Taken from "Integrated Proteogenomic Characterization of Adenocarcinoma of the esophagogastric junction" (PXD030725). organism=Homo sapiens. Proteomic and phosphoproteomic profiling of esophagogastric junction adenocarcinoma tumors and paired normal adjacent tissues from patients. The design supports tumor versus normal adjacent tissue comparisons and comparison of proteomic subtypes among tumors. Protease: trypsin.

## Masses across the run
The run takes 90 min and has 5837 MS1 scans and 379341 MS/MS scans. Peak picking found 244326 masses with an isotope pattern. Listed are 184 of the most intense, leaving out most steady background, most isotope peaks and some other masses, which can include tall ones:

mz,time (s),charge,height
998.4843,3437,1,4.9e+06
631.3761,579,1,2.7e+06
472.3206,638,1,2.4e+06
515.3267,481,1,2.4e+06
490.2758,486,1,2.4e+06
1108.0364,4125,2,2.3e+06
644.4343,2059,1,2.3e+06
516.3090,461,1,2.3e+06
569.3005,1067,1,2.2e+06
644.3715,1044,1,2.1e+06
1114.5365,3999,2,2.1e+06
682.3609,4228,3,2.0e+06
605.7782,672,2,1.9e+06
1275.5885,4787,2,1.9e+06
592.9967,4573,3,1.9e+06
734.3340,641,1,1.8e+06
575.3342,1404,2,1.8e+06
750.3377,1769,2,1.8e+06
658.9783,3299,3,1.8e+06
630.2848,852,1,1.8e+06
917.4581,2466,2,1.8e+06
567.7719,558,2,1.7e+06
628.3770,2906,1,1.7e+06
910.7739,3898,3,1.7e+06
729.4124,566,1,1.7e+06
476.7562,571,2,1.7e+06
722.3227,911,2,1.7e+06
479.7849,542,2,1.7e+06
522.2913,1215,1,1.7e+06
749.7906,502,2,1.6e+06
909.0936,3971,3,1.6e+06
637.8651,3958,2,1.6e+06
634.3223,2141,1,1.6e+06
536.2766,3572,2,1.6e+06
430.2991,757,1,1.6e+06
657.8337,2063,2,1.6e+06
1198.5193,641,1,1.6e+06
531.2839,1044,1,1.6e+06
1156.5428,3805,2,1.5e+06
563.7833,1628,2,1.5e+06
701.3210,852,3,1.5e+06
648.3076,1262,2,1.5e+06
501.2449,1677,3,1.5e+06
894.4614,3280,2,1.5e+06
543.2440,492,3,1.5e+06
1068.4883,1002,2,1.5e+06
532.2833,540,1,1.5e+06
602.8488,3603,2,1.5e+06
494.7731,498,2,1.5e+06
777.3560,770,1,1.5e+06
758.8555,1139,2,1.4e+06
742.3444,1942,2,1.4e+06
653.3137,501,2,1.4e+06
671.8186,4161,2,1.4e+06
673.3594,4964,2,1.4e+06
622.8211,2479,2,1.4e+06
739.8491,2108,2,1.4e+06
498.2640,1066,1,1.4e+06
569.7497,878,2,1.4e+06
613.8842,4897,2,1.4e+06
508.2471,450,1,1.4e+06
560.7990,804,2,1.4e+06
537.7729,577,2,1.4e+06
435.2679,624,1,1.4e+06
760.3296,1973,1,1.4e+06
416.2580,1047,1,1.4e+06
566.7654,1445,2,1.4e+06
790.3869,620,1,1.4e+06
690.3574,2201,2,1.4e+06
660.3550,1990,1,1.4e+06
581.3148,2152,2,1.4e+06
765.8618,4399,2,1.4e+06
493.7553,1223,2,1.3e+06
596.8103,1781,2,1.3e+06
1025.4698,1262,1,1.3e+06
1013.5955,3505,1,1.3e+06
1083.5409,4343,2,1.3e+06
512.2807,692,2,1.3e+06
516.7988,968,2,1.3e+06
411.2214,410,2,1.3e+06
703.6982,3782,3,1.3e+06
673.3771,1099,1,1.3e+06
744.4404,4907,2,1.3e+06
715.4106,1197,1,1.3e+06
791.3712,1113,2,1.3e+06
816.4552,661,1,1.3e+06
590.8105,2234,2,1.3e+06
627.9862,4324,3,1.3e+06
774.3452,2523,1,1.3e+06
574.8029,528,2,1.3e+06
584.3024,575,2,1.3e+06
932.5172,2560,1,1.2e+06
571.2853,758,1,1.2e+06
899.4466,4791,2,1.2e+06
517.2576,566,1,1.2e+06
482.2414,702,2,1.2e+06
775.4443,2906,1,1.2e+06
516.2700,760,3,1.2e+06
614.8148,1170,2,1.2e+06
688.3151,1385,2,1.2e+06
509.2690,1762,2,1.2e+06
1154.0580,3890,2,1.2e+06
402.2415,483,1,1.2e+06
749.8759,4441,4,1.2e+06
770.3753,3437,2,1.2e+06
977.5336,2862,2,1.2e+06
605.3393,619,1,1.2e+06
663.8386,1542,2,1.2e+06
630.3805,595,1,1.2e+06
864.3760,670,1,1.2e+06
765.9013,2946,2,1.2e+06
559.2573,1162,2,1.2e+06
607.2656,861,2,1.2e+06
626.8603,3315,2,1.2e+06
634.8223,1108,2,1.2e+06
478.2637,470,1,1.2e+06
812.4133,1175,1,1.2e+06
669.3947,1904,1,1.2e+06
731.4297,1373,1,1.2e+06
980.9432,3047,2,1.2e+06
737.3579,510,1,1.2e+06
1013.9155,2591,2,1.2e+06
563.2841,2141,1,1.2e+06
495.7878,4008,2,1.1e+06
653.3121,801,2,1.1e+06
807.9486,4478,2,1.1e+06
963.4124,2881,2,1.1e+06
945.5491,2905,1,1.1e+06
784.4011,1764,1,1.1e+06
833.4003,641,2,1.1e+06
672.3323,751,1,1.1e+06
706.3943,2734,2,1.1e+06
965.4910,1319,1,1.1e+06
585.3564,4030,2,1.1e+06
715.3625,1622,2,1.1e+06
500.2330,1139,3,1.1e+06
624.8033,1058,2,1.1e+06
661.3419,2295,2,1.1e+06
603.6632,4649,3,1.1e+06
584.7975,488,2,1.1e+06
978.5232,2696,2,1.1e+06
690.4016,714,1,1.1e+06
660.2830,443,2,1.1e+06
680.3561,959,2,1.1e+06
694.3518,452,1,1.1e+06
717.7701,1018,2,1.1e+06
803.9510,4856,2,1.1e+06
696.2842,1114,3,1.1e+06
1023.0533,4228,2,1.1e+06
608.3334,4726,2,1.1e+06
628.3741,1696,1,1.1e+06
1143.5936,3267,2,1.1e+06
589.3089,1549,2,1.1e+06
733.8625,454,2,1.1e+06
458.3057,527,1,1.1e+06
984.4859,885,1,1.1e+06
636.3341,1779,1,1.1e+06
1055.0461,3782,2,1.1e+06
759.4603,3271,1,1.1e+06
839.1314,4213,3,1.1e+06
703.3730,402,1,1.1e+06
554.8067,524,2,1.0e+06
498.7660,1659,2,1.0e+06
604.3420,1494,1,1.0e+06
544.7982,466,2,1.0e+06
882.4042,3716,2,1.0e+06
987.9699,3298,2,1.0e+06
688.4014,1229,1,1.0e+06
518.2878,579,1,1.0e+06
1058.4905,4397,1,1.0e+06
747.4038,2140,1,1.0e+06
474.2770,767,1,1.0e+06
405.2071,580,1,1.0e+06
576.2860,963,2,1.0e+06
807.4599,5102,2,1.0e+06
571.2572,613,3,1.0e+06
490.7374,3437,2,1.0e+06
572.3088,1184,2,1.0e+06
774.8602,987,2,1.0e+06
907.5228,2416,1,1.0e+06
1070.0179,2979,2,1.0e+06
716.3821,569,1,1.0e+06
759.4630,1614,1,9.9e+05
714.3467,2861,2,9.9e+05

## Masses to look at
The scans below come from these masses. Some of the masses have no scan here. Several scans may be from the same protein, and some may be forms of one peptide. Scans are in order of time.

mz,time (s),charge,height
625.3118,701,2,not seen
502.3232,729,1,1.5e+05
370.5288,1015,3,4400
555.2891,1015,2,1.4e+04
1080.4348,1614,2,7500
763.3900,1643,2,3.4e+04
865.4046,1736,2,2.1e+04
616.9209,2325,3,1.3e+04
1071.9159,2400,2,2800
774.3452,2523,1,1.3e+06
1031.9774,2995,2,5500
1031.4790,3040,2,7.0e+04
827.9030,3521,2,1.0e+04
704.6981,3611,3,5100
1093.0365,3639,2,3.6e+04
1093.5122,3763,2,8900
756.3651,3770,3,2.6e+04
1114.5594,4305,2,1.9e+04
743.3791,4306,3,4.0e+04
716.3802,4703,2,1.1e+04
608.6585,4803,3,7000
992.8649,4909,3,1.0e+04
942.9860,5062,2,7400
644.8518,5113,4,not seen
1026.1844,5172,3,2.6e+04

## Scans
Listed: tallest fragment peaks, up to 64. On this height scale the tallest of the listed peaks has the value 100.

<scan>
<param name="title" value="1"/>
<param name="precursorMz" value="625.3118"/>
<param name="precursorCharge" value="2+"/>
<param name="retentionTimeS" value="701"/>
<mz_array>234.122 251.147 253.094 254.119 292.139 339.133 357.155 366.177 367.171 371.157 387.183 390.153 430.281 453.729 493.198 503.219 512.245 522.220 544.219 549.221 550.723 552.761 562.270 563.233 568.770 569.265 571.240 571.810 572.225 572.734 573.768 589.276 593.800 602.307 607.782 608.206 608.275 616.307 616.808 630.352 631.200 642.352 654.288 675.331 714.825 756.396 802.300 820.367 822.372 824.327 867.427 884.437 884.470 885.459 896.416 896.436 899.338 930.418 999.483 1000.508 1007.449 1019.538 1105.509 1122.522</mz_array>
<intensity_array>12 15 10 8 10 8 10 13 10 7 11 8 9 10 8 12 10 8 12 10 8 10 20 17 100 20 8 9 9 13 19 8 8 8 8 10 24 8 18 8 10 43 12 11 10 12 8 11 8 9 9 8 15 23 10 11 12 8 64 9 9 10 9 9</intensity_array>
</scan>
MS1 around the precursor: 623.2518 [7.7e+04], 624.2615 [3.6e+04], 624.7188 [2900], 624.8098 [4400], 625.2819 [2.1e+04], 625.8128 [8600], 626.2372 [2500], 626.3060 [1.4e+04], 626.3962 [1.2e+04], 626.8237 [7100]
Rank 1: LHDQNPDAALR (very strong, 99%)
Ions assigned: 430.281 [y4], 642.352 [y6], 756.396 [y7], 884.470 [y8], 999.483 [y9], 568.770 [y10^2], 251.147 [b2], 366.177 [b3], 608.275 [b5], 820.367 [b7], 867.427 [y8-NH3], 616.307 [p-H2O^2], 616.808 [p-NH3^2]

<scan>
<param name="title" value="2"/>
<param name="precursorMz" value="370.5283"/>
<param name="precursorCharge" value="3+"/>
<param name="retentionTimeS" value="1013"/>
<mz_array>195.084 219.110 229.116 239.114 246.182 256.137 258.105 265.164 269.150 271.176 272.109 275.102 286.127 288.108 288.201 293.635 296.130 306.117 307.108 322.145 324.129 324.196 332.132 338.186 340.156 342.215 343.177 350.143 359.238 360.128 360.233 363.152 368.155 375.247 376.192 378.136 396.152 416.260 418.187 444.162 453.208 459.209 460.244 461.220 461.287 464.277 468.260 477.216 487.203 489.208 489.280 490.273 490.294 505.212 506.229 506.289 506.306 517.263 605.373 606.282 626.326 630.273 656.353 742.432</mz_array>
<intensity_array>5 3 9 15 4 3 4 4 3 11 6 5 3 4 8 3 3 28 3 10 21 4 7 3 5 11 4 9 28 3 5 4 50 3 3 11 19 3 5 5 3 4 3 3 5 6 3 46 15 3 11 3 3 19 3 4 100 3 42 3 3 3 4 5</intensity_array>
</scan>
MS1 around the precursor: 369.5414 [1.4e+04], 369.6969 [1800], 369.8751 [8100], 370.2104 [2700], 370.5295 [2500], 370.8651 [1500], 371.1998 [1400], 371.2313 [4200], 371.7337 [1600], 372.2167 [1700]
Rank 1: HTEHVFALR (very strong, 99%)
Ions assigned: 288.201 [y2], 359.238 [y3], 506.306 [y4], 605.373 [y5], 742.432 [y6], 239.114 [b2], 368.155 [b3], 505.212 [b4], 271.176 [y2-NH3], 342.215 [y3-NH3], 489.280 [y4-NH3], 350.143 [b3-H2O], 487.203 [b4-H2O], 293.635 [b5-H2O^2], 340.156 [a3], 477.216 [a4], 219.110 [internal FA]

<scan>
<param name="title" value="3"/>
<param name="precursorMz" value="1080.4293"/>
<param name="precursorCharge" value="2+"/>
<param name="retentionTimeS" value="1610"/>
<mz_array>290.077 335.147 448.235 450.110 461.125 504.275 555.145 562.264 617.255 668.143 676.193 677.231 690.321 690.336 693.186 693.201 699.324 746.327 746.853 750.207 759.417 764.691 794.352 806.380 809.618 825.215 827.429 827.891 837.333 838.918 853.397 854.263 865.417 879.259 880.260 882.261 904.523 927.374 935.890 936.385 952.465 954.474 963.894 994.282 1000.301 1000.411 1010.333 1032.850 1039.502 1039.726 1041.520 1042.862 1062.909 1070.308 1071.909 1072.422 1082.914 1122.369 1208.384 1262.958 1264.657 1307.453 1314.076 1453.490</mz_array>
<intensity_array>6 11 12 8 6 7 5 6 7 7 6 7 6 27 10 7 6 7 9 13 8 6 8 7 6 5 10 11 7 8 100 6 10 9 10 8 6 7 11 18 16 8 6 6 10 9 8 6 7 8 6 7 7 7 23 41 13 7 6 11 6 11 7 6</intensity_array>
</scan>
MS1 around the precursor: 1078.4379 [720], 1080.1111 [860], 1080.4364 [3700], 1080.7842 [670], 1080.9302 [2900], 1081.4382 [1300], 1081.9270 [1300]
Rank 1: C(cam)EC(cam)QDGENQSVYQNLC(cam)R (very strong, 99%)
Ions assigned: 335.147 [y2], 448.235 [y3], 690.336 [y5], 853.397 [y6], 952.465 [y7], 1039.502 [y8], 935.890 [y15^2], 1000.411 [y16^2], 290.077 [b2], 450.110 [b3], 693.201 [b5], 750.207 [b6], 879.259 [b7], 1208.384 [b10], 1307.453 [b11], 927.374 [y15-NH3^2], 1453.490 [b12-NH3], 1071.909 [p-NH3^2], 880.260 [b7 M+1], 936.385 [y15^2 M+1]

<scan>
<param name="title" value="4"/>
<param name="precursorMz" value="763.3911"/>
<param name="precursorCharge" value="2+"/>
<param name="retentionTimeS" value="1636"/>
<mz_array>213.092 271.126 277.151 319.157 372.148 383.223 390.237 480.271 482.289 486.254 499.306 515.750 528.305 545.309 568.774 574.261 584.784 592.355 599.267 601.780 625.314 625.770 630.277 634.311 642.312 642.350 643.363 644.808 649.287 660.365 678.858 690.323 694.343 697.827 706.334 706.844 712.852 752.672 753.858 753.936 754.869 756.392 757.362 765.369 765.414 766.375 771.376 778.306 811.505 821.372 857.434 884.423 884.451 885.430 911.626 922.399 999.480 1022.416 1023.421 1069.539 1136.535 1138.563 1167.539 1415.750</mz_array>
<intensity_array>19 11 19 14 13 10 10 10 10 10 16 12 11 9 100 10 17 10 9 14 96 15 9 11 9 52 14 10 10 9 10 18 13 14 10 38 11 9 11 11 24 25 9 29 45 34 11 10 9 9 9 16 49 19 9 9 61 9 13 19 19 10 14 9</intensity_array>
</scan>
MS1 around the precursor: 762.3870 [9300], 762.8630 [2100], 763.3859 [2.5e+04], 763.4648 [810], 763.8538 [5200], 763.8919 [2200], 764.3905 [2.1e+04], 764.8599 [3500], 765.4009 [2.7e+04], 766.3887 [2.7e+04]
Compared with scan 1, the neutral mass is about 276.16 Da heavier. Recurring here: that scan's y6, y7, y8, y9 and y10^2. Shifted by that mass: scan 1's b5 to 884.423 (b7 here).
Rank 1: IYLHDQNPDAALR (very strong, 99%)
Ions assigned: 545.309 [y5], 642.350 [y6], 756.392 [y7], 884.451 [y8], 999.480 [y9], 1136.535 [y10], 568.774 [y10^2], 625.314 [y11^2], 706.844 [y12^2], 277.151 [b2], 390.237 [b3], 642.312 [b5], 884.423 [b7], 1167.539 [b10], 697.827 [y12-H2O^2], 754.869 [p-NH3^2]

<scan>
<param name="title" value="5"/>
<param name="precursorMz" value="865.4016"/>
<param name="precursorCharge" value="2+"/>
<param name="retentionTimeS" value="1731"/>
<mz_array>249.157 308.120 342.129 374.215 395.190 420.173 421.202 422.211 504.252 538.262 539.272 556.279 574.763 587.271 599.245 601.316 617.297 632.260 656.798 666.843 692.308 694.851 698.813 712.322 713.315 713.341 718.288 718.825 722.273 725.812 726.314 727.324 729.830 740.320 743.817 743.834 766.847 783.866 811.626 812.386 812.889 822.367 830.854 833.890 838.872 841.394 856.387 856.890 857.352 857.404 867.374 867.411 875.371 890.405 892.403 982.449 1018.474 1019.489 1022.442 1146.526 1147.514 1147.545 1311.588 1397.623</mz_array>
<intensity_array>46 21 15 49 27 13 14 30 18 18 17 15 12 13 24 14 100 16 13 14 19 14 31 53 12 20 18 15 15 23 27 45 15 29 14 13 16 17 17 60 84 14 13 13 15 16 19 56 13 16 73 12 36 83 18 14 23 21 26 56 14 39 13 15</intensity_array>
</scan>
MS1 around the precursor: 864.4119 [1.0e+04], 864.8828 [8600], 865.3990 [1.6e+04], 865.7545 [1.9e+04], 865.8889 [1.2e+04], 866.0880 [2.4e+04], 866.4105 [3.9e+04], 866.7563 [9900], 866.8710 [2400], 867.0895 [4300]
Rank 1: YIGSYQQC(cam)INEAQR (very strong, 99%)
Ions assigned: 374.215 [y3], 617.297 [y5], 890.405 [y7], 1018.474 [y8], 1146.526 [y9], 698.813 [y11^2], 727.324 [y12^2], 783.866 [y13^2], 421.202 [b4], 712.322 [b6], 713.341 [y6-NH3], 718.825 [y12-NH3^2], 822.367 [b7-H2O], 249.157 [a2], 856.387 [p-H2O^2], 856.890 [p-NH3^2], 308.120 [internal GSY]

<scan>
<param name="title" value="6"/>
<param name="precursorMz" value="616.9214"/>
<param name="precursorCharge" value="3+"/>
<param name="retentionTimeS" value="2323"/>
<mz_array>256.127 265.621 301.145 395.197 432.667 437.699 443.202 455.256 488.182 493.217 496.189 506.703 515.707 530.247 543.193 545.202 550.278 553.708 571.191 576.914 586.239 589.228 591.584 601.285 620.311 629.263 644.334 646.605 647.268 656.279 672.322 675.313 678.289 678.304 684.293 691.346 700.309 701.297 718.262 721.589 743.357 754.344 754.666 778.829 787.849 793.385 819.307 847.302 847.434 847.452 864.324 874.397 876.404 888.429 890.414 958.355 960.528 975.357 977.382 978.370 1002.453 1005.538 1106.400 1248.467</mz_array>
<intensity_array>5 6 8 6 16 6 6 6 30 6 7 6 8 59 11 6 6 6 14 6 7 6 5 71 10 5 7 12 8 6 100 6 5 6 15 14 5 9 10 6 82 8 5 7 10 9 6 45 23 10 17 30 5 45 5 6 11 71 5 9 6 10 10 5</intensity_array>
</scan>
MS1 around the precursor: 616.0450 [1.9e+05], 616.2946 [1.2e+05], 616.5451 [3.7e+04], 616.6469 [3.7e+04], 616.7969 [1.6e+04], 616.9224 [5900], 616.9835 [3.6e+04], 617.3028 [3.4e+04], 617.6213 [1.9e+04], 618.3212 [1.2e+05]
Rank 1: DC(cam)ASHFEQMAAASMHR (very strong, 99%)
Ions assigned: 530.247 [y4], 601.285 [y5], 301.145 [y5^2], 672.322 [y6], 743.357 [y7], 874.397 [y8], 437.699 [y8^2], 1002.453 [y9], 571.191 [b5], 718.262 [b6], 847.302 [b7], 975.357 [b8], 488.182 [b8^2], 1106.400 [b9], 553.708 [b9^2], 1248.467 [b11], 493.217 [y9-NH3^2], 778.829 [y14-NH3^2], 543.193 [a5], 819.307 [a7], 443.202 [internal ASHF]
Apparently also in the isolation window: HVSPAGAAVGIPLSEDEAK, charge 3, m/z 616.65; its peaks: 620.311 [b7], 678.289 [y6], 691.346 [b8], 847.434 [b10], 888.429 [y8], 960.528 [b11]

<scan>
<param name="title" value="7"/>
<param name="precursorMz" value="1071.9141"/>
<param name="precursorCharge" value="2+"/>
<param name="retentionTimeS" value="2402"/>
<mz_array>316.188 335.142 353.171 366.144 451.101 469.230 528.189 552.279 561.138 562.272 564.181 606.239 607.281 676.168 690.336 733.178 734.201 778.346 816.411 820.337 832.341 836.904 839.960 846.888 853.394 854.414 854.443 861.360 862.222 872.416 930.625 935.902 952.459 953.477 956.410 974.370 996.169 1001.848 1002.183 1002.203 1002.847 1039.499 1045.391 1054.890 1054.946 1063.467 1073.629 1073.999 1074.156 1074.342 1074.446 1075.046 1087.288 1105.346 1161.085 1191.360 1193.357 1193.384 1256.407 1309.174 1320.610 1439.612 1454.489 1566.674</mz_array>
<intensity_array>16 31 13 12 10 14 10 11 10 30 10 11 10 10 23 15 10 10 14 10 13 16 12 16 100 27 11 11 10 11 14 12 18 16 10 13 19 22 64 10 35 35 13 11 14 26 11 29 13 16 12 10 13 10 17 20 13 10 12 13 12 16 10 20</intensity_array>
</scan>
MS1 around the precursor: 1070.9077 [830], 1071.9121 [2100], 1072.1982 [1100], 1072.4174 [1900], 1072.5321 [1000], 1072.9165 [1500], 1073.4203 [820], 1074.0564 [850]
Relative to scan 3, the neutral mass is about 17.03 Da lighter. The peaks in common include that scan's y2, y5, y6, y7, y8 and y15^2. Moved by the same mass: that scan's b5 to 676.168, b6 to 733.178, b7 to 862.222, b10 to 1191.360.
Rank 1: C(pyrocam)EC(cam)QDGENQSVYQNLC(cam)R (moderate, 70%); something else (very weak, 30%)
Ions assigned: 335.142 [y2], 562.272 [y4], 690.336 [y5], 853.394 [y6], 952.459 [y7], 1039.499 [y8], 935.902 [y15^2], 561.138 [b4], 676.168 [b5], 733.178 [b6], 862.222 [b7], 1191.360 [b10], 846.888 [y14-H2O^2], 1087.288 [b9-NH3]

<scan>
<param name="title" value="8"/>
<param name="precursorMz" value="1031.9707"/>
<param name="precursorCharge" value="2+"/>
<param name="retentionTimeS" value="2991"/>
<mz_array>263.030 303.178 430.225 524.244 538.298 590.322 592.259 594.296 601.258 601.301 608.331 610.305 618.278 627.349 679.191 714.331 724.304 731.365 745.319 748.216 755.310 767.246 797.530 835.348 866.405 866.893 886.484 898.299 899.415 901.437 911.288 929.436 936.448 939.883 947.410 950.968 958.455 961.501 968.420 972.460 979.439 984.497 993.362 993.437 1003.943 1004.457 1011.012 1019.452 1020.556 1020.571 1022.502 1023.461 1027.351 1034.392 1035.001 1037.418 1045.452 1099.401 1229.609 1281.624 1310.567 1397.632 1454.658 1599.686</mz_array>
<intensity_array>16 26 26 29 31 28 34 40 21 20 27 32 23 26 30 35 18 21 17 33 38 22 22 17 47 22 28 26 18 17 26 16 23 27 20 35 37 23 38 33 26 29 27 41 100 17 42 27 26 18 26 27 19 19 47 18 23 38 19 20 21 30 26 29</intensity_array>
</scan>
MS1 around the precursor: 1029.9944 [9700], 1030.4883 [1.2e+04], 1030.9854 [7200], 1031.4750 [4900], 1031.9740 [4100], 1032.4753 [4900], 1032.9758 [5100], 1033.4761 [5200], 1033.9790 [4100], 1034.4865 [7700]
Rank 1: NAFYIGSYQQC(cam)IN(deam)EAQR (very weak, 35%); something else (moderate, 65%)
Ions assigned: 303.178 [y2], 618.278 [y5], 731.365 [y6], 1019.452 [y8], 1310.567 [y10], 1397.632 [y11], 1454.658 [y12], 601.258 [y5-NH3], 714.331 [y6-NH3], 1023.461 [p-NH3^2]

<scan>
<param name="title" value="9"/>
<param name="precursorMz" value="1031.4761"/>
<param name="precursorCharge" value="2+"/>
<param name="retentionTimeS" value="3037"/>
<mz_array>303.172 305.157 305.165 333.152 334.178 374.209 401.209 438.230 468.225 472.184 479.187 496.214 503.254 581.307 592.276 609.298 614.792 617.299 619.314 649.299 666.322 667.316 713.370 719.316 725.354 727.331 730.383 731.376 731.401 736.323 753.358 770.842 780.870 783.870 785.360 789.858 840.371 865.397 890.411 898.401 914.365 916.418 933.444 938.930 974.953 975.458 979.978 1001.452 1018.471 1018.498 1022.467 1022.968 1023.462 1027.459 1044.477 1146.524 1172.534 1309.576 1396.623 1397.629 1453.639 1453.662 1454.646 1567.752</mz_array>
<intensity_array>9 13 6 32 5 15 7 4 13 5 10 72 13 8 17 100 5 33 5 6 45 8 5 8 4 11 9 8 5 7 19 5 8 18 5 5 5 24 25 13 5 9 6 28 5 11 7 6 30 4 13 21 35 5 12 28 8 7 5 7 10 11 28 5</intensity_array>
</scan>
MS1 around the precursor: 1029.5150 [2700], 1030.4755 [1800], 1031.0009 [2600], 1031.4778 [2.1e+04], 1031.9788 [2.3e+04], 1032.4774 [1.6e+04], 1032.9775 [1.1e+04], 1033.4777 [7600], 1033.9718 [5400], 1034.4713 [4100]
Relative to scan 5, the neutral mass is about 332.15 Da heavier. Shared peaks include scan 5's y3, y5, y7, y8, y9, y12^2 and y13^2. Shifted by that mass: scan 5's b4 to 753.358 (b7 here), b6 to 1044.477 (b9 here).
Rank 1: NAFYIGSYQQC(cam)INEAQR (very strong, 99%)
Ions assigned: 303.172 [y2], 374.209 [y3], 503.254 [y4], 617.299 [y5], 730.383 [y6], 890.411 [y7], 1018.471 [y8], 1146.524 [y9], 1309.576 [y10], 1396.623 [y11], 1453.639 [y12], 727.331 [y12^2], 783.870 [y13^2], 865.397 [y14^2], 938.930 [y15^2], 333.152 [b3], 496.214 [b4], 609.298 [b5], 666.322 [b6], 753.358 [b7], 916.418 [b8], 1044.477 [b9], 1172.534 [b10], 1001.452 [y8-NH3], 479.187 [b4-NH3], 592.276 [b5-NH3], 649.299 [b6-NH3], 736.323 [b7-NH3], 898.401 [b8-H2O], 1027.459 [b9-NH3], 305.165 [a3], 468.225 [a4], 581.307 [a5], 725.354 [a7], 1022.467 [p-H2O^2], 1022.968 [p-NH3^2], 1023.462 [p-NH3^2 M+1], 1397.629 [y11 M+1]

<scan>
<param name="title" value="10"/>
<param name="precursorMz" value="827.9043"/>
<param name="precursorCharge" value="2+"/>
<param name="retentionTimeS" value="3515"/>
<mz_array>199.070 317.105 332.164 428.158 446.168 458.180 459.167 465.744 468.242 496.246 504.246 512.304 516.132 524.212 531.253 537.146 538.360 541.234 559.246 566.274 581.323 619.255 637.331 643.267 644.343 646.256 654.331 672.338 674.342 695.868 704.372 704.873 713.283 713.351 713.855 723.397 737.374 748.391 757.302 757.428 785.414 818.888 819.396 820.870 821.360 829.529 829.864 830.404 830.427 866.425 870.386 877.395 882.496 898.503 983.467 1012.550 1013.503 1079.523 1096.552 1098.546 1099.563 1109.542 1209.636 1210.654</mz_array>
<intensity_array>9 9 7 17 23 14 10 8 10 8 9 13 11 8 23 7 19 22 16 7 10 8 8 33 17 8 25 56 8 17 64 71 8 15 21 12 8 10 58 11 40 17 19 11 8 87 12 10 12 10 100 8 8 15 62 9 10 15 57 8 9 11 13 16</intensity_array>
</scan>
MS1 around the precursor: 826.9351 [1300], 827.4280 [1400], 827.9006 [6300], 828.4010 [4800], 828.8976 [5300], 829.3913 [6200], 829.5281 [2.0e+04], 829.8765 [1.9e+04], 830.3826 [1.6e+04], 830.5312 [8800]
Rank 1: C(cam)SPTLLLLNGQAAC(cam)H (very strong, 99%)
Ions assigned: 458.180 [y4], 757.302 [y7], 870.386 [y8], 983.467 [y9], 1096.552 [y10], 1209.636 [y11], 704.372 [y13^2], 446.168 [b4], 559.246 [b5], 672.338 [b6], 785.414 [b7], 898.503 [b8], 1012.550 [b9], 1079.523 [y10-NH3], 428.158 [b4-H2O], 654.331 [b6-H2O], 531.253 [a5], 644.343 [a6], 757.428 [a7], 819.396 [p-NH3^2], 538.360 [internal PTLLL], 704.873 [y13^2 M+1]

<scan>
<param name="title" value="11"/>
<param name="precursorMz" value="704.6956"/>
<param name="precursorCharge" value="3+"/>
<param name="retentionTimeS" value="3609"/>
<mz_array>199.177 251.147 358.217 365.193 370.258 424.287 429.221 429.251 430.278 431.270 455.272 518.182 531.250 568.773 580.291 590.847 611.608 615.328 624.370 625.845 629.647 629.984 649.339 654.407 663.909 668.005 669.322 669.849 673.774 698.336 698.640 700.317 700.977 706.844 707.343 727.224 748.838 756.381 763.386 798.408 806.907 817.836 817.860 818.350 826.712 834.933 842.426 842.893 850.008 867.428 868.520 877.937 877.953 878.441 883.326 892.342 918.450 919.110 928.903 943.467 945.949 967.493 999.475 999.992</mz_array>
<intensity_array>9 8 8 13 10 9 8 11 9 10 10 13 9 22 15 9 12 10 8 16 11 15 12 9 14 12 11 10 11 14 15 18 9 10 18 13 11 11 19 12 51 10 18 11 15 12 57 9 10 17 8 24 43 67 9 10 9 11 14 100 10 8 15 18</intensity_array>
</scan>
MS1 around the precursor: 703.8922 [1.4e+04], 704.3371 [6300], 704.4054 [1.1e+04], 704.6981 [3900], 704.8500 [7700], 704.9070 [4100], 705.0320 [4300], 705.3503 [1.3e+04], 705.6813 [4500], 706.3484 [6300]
Relative to scan 4, the neutral mass is about 586.30 Da heavier. Recurring here: that scan's y7, y9, y10^2 and y12^2.
Rank 1: LLMAASIYLHDQNPDAALR (very strong, 99%)
Ions assigned: 430.278 [y4], 756.381 [y7], 999.475 [y9], 568.773 [y10^2], 706.844 [y12^2], 763.386 [y13^2], 806.907 [y14^2], 842.426 [y15^2], 877.937 [y16^2], 943.467 [y17^2], 999.992 [y18^2], 358.217 [b3], 429.251 [b4], 867.428 [y8-NH3], 698.336 [y12-NH3^2], 798.408 [y14-NH3^2], 669.849 [b12-H2O^2], 199.177 [a2]

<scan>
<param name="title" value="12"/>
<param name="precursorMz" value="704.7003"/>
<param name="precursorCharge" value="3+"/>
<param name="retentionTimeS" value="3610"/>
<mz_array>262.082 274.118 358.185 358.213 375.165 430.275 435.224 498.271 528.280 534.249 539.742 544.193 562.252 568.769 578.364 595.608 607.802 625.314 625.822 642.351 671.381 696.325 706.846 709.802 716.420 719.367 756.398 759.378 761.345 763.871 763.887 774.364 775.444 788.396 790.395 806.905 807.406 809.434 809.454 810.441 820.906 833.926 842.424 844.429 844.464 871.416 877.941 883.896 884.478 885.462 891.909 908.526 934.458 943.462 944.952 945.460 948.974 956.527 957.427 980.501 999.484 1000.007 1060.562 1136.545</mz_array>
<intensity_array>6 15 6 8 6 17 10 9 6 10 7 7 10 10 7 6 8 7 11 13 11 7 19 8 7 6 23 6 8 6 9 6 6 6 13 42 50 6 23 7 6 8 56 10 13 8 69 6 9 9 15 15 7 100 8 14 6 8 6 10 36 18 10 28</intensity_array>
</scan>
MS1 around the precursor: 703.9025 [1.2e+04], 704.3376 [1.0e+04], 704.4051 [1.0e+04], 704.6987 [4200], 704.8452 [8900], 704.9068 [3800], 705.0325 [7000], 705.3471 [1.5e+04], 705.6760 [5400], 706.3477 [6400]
Same precursor as scan 11 and at about the same time. Recurring here: that scan's y9, y10^2, y12^2, y14^2, y15^2, y16^2, y17^2 and y18^2.
Rank 1: LLMAASIYLHDQNPDAALR (very strong, 99%)
Ions assigned: 430.275 [y4], 642.351 [y6], 756.398 [y7], 999.484 [y9], 1136.545 [y10], 568.769 [y10^2], 625.314 [y11^2], 706.846 [y12^2], 806.905 [y14^2], 842.424 [y15^2], 877.941 [y16^2], 943.462 [y17^2], 1000.007 [y18^2], 358.213 [b3], 528.280 [y5-NH3], 934.458 [y17-H2O^2], 435.224 [internal ASIY], 807.406 [y14^2 M+1]

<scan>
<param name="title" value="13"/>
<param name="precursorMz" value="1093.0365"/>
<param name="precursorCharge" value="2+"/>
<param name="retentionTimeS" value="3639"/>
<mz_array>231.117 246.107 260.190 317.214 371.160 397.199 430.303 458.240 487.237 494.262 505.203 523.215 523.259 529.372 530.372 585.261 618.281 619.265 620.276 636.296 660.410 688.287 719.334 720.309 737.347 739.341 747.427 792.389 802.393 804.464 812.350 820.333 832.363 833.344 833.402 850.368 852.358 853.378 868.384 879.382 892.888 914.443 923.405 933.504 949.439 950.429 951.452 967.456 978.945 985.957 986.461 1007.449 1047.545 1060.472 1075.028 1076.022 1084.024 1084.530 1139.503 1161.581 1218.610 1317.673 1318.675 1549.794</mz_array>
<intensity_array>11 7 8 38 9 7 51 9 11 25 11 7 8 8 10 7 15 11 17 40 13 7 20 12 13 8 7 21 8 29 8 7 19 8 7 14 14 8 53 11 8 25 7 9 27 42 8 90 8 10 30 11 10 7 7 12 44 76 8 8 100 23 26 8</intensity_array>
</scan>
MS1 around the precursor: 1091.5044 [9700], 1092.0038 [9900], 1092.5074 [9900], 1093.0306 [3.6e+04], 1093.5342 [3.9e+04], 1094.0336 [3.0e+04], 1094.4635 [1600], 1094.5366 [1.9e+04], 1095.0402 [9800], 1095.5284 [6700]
Rank 1: LTGSYNTMVGNNEGSMVLGLK (very strong, 99%)
Ions assigned: 317.214 [y3], 430.303 [y4], 529.372 [y5], 660.410 [y6], 804.464 [y8], 933.504 [y9], 1047.545 [y10], 1161.581 [y11], 1218.610 [y12], 1317.673 [y13], 1549.794 [y15], 985.957 [y19^2], 636.296 [b6], 737.347 [b7], 868.384 [b8], 967.456 [b9], 618.281 [b6-H2O], 619.265 [b6-NH3], 719.334 [b7-H2O], 720.309 [b7-NH3], 850.368 [b8-H2O], 949.439 [b9-H2O], 950.429 [b9-NH3], 1007.449 [b10-NH3], 1084.024 [p-H2O^2], 1084.530 [p-NH3^2], 231.117 [internal MV], 246.107 [internal TGS], 1318.675 [y13 M+1]

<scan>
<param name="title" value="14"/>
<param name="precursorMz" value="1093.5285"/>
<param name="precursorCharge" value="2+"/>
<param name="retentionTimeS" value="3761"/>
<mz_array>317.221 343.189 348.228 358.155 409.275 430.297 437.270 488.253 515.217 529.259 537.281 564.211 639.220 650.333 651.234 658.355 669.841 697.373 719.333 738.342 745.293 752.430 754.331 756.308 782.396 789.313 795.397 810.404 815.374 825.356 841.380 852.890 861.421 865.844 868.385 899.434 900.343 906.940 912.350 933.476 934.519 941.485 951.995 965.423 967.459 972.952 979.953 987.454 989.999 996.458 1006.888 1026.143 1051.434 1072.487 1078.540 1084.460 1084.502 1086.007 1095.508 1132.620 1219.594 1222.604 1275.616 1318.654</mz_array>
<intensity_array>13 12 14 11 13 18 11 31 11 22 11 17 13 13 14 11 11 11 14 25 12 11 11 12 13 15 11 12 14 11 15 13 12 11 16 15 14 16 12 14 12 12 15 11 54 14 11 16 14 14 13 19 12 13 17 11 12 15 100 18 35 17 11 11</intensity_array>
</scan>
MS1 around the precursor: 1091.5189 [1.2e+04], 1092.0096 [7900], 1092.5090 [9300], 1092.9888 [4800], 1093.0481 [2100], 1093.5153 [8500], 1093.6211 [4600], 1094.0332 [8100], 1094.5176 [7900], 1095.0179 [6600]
Rank 1: LTGSYNTMVGNN(deam)EGSMVLGLK (very weak, 30%); LTGSYNTMVGN(deam)NEGSMVLGLK (very weak, 20%); something else (weak, 50%)
Ions assigned for the first candidate: 317.221 [y3], 430.297 [y4], 1219.594 [y12], 1318.654 [y13], 868.385 [b8], 967.459 [b9], 719.333 [b7-H2O], 1084.502 [p-H2O^2]

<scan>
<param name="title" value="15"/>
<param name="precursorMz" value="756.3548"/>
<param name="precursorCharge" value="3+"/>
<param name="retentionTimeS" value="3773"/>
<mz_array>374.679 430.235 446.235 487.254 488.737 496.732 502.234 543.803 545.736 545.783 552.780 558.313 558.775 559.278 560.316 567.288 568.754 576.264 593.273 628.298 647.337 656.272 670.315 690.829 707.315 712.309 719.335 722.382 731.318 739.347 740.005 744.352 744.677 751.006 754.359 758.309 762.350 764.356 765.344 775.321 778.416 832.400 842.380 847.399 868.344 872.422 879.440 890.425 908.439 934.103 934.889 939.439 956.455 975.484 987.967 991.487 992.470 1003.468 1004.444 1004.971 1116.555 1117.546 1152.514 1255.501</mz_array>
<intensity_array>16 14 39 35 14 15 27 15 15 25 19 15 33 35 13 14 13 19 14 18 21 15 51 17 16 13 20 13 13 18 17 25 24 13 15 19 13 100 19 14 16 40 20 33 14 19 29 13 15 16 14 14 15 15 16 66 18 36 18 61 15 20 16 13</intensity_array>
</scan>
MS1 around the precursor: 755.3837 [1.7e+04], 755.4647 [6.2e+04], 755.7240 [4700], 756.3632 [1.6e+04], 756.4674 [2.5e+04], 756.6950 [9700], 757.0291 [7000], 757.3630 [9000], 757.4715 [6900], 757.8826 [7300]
Rank 1: THFFLN(deam)AGNLC(cam)NLNYGEGPK (moderate, 65%); something else (very weak, 35%)
Ions assigned: 430.235 [y4], 487.254 [y5], 764.356 [y7], 991.487 [y9], 576.264 [y10^2], 832.400 [b7], 1003.468 [b9], 502.234 [b9^2], 1116.555 [b10], 558.775 [b10^2], 559.278 [b10^2 M+1]

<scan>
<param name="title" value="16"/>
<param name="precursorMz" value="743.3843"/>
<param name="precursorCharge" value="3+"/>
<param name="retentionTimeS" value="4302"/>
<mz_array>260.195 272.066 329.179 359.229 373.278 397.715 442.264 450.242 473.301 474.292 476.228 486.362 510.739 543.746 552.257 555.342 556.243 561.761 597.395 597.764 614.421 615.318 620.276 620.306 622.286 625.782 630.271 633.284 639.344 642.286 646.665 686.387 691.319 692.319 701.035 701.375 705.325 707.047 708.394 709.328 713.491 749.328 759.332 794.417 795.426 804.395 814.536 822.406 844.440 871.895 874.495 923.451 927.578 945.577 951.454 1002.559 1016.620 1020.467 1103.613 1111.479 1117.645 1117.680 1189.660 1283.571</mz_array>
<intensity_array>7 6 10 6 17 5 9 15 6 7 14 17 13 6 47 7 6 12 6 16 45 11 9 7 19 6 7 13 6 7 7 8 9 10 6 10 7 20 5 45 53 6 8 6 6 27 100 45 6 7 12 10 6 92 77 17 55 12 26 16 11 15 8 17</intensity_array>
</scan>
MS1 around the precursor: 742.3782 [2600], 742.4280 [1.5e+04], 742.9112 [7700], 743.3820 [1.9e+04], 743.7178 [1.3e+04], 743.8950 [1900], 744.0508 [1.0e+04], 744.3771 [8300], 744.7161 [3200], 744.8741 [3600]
Rank 1: ALHQGDSLEC(cam)TAMTVQILLK (very strong, 99%)
Ions assigned: 260.195 [y2], 373.278 [y3], 486.362 [y4], 614.421 [y5], 713.491 [y6], 814.536 [y7], 945.577 [y8], 473.301 [y8^2], 1016.620 [y9], 1117.680 [y10], 639.344 [y11^2], 450.242 [b4], 622.286 [b6], 709.328 [b7], 822.406 [b8], 951.454 [b9], 476.228 [b9^2], 1111.479 [b10], 556.243 [b10^2], 1283.571 [b12], 642.286 [b12^2], 871.895 [b16^2], 597.395 [y5-NH3], 927.578 [y8-H2O], 795.426 [y14-NH3^2], 691.319 [b7-H2O], 804.395 [b8-H2O], 597.764 [b11-H2O^2], 633.284 [b12-H2O^2], 749.328 [b14-H2O^2], 794.417 [a8], 923.451 [a9], 329.179 [internal TVQ], 442.264 [internal TVQI]

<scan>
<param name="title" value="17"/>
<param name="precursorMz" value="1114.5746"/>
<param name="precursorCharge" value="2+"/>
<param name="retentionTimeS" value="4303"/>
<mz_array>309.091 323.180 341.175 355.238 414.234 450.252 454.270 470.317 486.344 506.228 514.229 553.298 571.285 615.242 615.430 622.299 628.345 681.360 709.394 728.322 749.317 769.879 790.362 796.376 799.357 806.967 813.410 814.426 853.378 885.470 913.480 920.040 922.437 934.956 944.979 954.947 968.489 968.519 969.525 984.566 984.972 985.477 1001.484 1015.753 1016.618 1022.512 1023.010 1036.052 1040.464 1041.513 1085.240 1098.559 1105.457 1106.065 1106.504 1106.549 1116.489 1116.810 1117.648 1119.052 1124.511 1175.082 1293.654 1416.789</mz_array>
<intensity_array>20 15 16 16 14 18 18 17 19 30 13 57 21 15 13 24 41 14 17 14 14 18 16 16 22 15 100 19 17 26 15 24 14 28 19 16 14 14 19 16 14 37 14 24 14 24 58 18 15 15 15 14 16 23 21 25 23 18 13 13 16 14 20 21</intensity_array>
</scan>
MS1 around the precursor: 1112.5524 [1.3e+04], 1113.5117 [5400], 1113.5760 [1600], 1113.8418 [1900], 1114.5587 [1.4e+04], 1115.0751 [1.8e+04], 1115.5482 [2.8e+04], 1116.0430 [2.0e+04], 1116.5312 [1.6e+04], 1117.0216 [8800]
Same neutral mass as scan 16, at another charge and at about the same time. The peaks in common include scan 16's b4, b6 and y9.
Rank 1: ALHQGDSLEC(cam)TAMTVQILLK (moderate, 75%); something else (very weak, 25%)
Ions assigned: 1016.618 [y9], 1117.648 [y10], 1022.512 [y18^2], 450.252 [b4], 622.299 [b6], 984.972 [b18^2], 1041.513 [b19^2], 944.979 [y17-H2O^2], 749.317 [b14-H2O^2], 799.357 [b15-NH3^2], 1106.065 [p-NH3^2]

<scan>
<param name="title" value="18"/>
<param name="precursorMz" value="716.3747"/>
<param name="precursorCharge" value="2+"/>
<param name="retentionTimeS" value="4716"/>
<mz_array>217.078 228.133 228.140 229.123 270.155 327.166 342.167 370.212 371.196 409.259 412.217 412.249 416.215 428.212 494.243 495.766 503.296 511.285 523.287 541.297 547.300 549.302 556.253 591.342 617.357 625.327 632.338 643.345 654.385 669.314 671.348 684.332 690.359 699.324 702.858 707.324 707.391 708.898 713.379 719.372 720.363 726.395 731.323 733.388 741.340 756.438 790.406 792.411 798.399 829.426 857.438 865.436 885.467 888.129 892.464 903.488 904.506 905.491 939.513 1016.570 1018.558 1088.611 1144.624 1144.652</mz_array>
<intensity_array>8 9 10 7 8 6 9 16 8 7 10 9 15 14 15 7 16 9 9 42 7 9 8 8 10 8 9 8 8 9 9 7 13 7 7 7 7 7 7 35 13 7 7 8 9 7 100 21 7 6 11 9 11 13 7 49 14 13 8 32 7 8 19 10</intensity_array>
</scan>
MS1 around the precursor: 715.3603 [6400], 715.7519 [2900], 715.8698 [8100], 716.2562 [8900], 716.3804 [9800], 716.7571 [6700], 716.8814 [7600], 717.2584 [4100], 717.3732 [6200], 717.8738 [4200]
Rank 1: DTGAALLAESRAEK (strong, 90%)
Ions assigned: 503.296 [y4], 719.372 [y6], 790.406 [y7], 903.488 [y8], 1016.570 [y9], 217.078 [b2], 713.379 [b8], 885.467 [y8-H2O]

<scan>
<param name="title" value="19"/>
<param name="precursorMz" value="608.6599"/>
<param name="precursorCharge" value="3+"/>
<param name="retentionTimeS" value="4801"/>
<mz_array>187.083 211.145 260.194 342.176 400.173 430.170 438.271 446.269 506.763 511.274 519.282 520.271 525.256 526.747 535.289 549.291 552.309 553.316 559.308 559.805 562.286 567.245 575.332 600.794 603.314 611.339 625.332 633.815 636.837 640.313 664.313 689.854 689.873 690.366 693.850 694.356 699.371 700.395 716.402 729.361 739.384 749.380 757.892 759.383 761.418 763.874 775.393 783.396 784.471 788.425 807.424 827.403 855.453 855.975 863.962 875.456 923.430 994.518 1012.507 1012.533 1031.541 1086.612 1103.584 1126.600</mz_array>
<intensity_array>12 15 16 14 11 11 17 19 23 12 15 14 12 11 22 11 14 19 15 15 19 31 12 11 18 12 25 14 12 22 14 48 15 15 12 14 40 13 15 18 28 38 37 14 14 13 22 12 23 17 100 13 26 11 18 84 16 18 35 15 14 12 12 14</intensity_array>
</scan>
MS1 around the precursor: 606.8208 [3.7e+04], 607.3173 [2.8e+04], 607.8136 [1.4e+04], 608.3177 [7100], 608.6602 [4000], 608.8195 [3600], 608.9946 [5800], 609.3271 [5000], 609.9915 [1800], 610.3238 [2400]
Rank 1: PLVQNFLHSVNEWLK (very strong, 99%)
Ions assigned: 260.194 [y2], 446.269 [y3], 788.425 [y6], 875.456 [y7], 1012.533 [y8], 506.763 [y8^2], 636.837 [y10^2], 693.850 [y11^2], 757.892 [y12^2], 807.424 [y13^2], 863.962 [y14^2], 211.145 [b2], 438.271 [b4], 552.309 [b5], 699.371 [b6], 625.332 [b11^2], 689.854 [b12^2], 994.518 [y8-H2O], 749.380 [y12-NH3^2], 855.453 [y14-NH3^2], 535.289 [b5-NH3], 559.308 [b10-H2O^2], 559.805 [b10-NH3^2], 342.176 [internal VQN], 430.170 [internal NEW], 694.356 [y11^2 M+1]

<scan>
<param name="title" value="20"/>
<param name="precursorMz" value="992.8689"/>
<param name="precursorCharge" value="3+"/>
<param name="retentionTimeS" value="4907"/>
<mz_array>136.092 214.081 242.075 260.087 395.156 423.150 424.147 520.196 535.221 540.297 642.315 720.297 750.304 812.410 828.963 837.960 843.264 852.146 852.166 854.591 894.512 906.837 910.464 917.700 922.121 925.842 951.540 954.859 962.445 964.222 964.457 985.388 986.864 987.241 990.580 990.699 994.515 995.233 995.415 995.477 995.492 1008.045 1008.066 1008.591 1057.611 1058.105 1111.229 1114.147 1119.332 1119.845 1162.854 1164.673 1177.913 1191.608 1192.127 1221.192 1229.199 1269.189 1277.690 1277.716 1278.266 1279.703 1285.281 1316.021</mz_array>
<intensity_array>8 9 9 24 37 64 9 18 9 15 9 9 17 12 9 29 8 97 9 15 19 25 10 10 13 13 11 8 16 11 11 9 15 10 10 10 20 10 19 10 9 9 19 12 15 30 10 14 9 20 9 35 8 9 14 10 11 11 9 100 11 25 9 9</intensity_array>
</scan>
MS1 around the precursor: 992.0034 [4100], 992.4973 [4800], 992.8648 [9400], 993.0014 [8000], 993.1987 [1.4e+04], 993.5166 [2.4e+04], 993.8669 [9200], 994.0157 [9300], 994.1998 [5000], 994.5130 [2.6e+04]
Rank 1: DSGYPETLVNLIVLSQHLGKPPEVTNR (strong, 90%)
Ions assigned: 837.960 [y15^2], 894.512 [y16^2], 1008.066 [y18^2], 1057.611 [y19^2], 1114.147 [y20^2], 1164.673 [y21^2], 1229.199 [y22^2], 1277.716 [y23^2], 260.087 [b3], 423.150 [b4], 520.196 [b5], 750.304 [b7], 962.445 [b9], 828.963 [y15-H2O^2], 1269.189 [y23-NH3^2], 242.075 [b3-H2O], 395.156 [a4], 986.864 [p-H2O^3], 1058.105 [y19^2 M+1]

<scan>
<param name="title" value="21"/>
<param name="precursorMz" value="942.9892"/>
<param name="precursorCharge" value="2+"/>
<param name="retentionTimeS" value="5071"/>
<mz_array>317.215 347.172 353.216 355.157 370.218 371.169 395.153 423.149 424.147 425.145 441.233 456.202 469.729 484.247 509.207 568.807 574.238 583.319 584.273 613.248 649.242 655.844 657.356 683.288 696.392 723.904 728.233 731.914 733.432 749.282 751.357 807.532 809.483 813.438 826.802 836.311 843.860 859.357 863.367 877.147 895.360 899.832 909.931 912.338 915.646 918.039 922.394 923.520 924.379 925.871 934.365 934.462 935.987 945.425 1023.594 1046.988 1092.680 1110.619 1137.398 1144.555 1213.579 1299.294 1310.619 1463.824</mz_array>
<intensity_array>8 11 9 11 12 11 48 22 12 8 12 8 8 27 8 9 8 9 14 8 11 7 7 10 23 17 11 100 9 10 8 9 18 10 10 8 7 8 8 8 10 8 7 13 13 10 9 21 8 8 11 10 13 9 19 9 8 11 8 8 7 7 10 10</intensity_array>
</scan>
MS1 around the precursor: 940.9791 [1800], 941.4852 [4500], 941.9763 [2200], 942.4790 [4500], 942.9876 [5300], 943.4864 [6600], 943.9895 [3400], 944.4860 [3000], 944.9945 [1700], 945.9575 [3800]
Rank 1: DSGYPETLVNLIVLSQH (very strong, 99%)
Ions assigned: 371.169 [y3], 484.247 [y4], 583.319 [y5], 696.392 [y6], 809.483 [y7], 923.520 [y8], 731.914 [y13^2], 813.438 [y14^2], 423.149 [b4], 649.242 [b6], 863.367 [b8], 395.153 [a4], 934.462 [p-NH3^2], 441.233 [internal PETL]

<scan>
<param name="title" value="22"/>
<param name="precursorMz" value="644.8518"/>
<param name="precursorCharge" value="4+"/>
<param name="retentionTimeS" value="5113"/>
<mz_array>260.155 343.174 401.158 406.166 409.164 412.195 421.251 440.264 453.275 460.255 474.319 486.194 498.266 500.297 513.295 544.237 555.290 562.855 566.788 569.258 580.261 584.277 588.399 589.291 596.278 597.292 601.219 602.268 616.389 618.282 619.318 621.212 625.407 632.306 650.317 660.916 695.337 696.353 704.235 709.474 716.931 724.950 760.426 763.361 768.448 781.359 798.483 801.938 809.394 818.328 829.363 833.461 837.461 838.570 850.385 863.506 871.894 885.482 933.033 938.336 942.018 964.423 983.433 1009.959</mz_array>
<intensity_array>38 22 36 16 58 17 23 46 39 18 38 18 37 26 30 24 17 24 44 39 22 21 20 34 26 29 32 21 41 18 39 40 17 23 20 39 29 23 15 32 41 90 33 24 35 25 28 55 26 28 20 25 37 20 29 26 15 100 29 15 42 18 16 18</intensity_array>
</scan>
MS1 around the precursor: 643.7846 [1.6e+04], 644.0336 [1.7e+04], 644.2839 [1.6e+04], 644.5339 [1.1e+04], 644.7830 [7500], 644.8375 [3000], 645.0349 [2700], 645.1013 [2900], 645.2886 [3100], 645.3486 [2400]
Rank 1: DHVFPVNDGFQALQGIIHSILKK (strong, 90%)
Ions assigned: 588.399 [y5], 625.407 [y11^2], 660.916 [y12^2], 724.950 [y13^2], 798.483 [y14^2], 596.278 [b5], 809.394 [b7], 616.389 [y11-H2O^2], 933.033 [y17-NH3^2], 964.423 [b9-NH3]

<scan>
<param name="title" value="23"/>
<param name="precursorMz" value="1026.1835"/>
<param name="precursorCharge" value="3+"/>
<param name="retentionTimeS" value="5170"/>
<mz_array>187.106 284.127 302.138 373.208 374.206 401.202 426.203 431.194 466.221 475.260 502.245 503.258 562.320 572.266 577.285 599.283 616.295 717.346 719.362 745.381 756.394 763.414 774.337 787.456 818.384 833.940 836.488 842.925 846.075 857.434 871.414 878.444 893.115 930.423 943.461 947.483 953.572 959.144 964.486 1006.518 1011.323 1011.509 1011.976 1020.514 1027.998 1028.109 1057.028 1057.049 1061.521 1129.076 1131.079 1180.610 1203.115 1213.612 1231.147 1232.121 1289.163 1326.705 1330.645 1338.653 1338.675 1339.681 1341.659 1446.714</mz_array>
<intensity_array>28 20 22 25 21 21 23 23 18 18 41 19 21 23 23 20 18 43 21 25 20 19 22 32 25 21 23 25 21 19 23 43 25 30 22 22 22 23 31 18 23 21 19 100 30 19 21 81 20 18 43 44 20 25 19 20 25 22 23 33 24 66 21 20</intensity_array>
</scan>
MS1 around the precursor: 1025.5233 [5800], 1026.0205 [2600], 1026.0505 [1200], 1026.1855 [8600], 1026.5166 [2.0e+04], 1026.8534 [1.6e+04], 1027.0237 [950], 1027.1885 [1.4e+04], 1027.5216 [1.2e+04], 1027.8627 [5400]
Rank 1: SVDVTNTTFLLMAASIYLHDQNPDAALR (strong, 90%)
Ions assigned: 756.394 [y7], 943.461 [y17^2], 1180.610 [y21^2], 1231.147 [y22^2], 1338.675 [y24^2], 187.106 [b2], 302.138 [b3], 401.202 [b4], 502.245 [b5], 616.295 [b6], 717.346 [b7], 818.384 [b8], 284.127 [b3-H2O], 1061.521 [b10-NH3], 1446.714 [b14-H2O], 373.208 [a4], 1020.514 [p-NH3^3]

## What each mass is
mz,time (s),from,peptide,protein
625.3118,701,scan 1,LHDQNPDAALR,COPE
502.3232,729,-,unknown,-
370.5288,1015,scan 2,HTEHVFALR,ITGB5
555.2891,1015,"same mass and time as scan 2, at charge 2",HTEHVFALR,ITGB5
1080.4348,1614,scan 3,C(cam)EC(cam)QDGENQSVYQNLC(cam)R,ITGB5
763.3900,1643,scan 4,IYLHDQNPDAALR,COPE
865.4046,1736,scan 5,YIGSYQQC(cam)INEAQR,COPE
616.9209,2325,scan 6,DC(cam)ASHFEQMAAASMHR,QSOX1
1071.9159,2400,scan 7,C(pyrocam)EC(cam)QDGENQSVYQNLC(cam)R (uncertain),"ITGB5, if the peptide is right"
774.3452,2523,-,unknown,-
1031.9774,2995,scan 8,NAFYIGSYQQC(cam)IN(deam)EAQR (only a guess),"COPE, if the peptide is right"
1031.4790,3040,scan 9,NAFYIGSYQQC(cam)INEAQR,COPE
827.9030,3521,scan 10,C(cam)SPTLLLLNGQAAC(cam)H,COPE
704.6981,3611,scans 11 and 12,LLMAASIYLHDQNPDAALR,COPE
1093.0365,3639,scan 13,LTGSYNTMVGNNEGSMVLGLK,SAMM50
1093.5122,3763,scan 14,LTGSYNTMVGNN(deam)EGSMVLGLK (only a guess),"SAMM50, if the peptide is right"
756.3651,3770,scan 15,THFFLN(deam)AGNLC(cam)NLNYGEGPK (uncertain),"SAMM50, if the peptide is right"
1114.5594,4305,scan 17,ALHQGDSLEC(cam)TAMTVQILLK (uncertain),"COPE, if the peptide is right"
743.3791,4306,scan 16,ALHQGDSLEC(cam)TAMTVQILLK,COPE
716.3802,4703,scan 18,DTGAALLAESRAEK,QSOX1
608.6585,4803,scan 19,PLVQNFLHSVNEWLK,QSOX1
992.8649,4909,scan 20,DSGYPETLVNLIVLSQHLGKPPEVTNR,COPE
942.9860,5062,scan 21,DSGYPETLVNLIVLSQH,COPE
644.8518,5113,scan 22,DHVFPVNDGFQALQGIIHSILKK,ANTXR1
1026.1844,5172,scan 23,SVDVTNTTFLLMAASIYLHDQNPDAALR,COPE

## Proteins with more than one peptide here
- Scans 1, 4, 5, 9, 10, 11, 12, 16, 20, 21 and 23: 10 peptides of Coatomer subunit epsilon (COPE, O14579). These scans cover residues 24-40, 111-158, 212-226 and 246-272 of its 308 residues. Scans 8 and 17 may belong here too.
- Scans 2 and 3: 2 peptides of Integrin beta-5 (ITGB5, P18084). These scans cover residues 437-445 and 498-514 of its 799 residues. Scan 7 may belong here too.
- Scans 6, 18 and 19: 3 peptides of Sulfhydryl oxidase 1 (QSOX1, O00391). These scans cover residues 345-359, 451-466 and 646-659 of its 747 residues.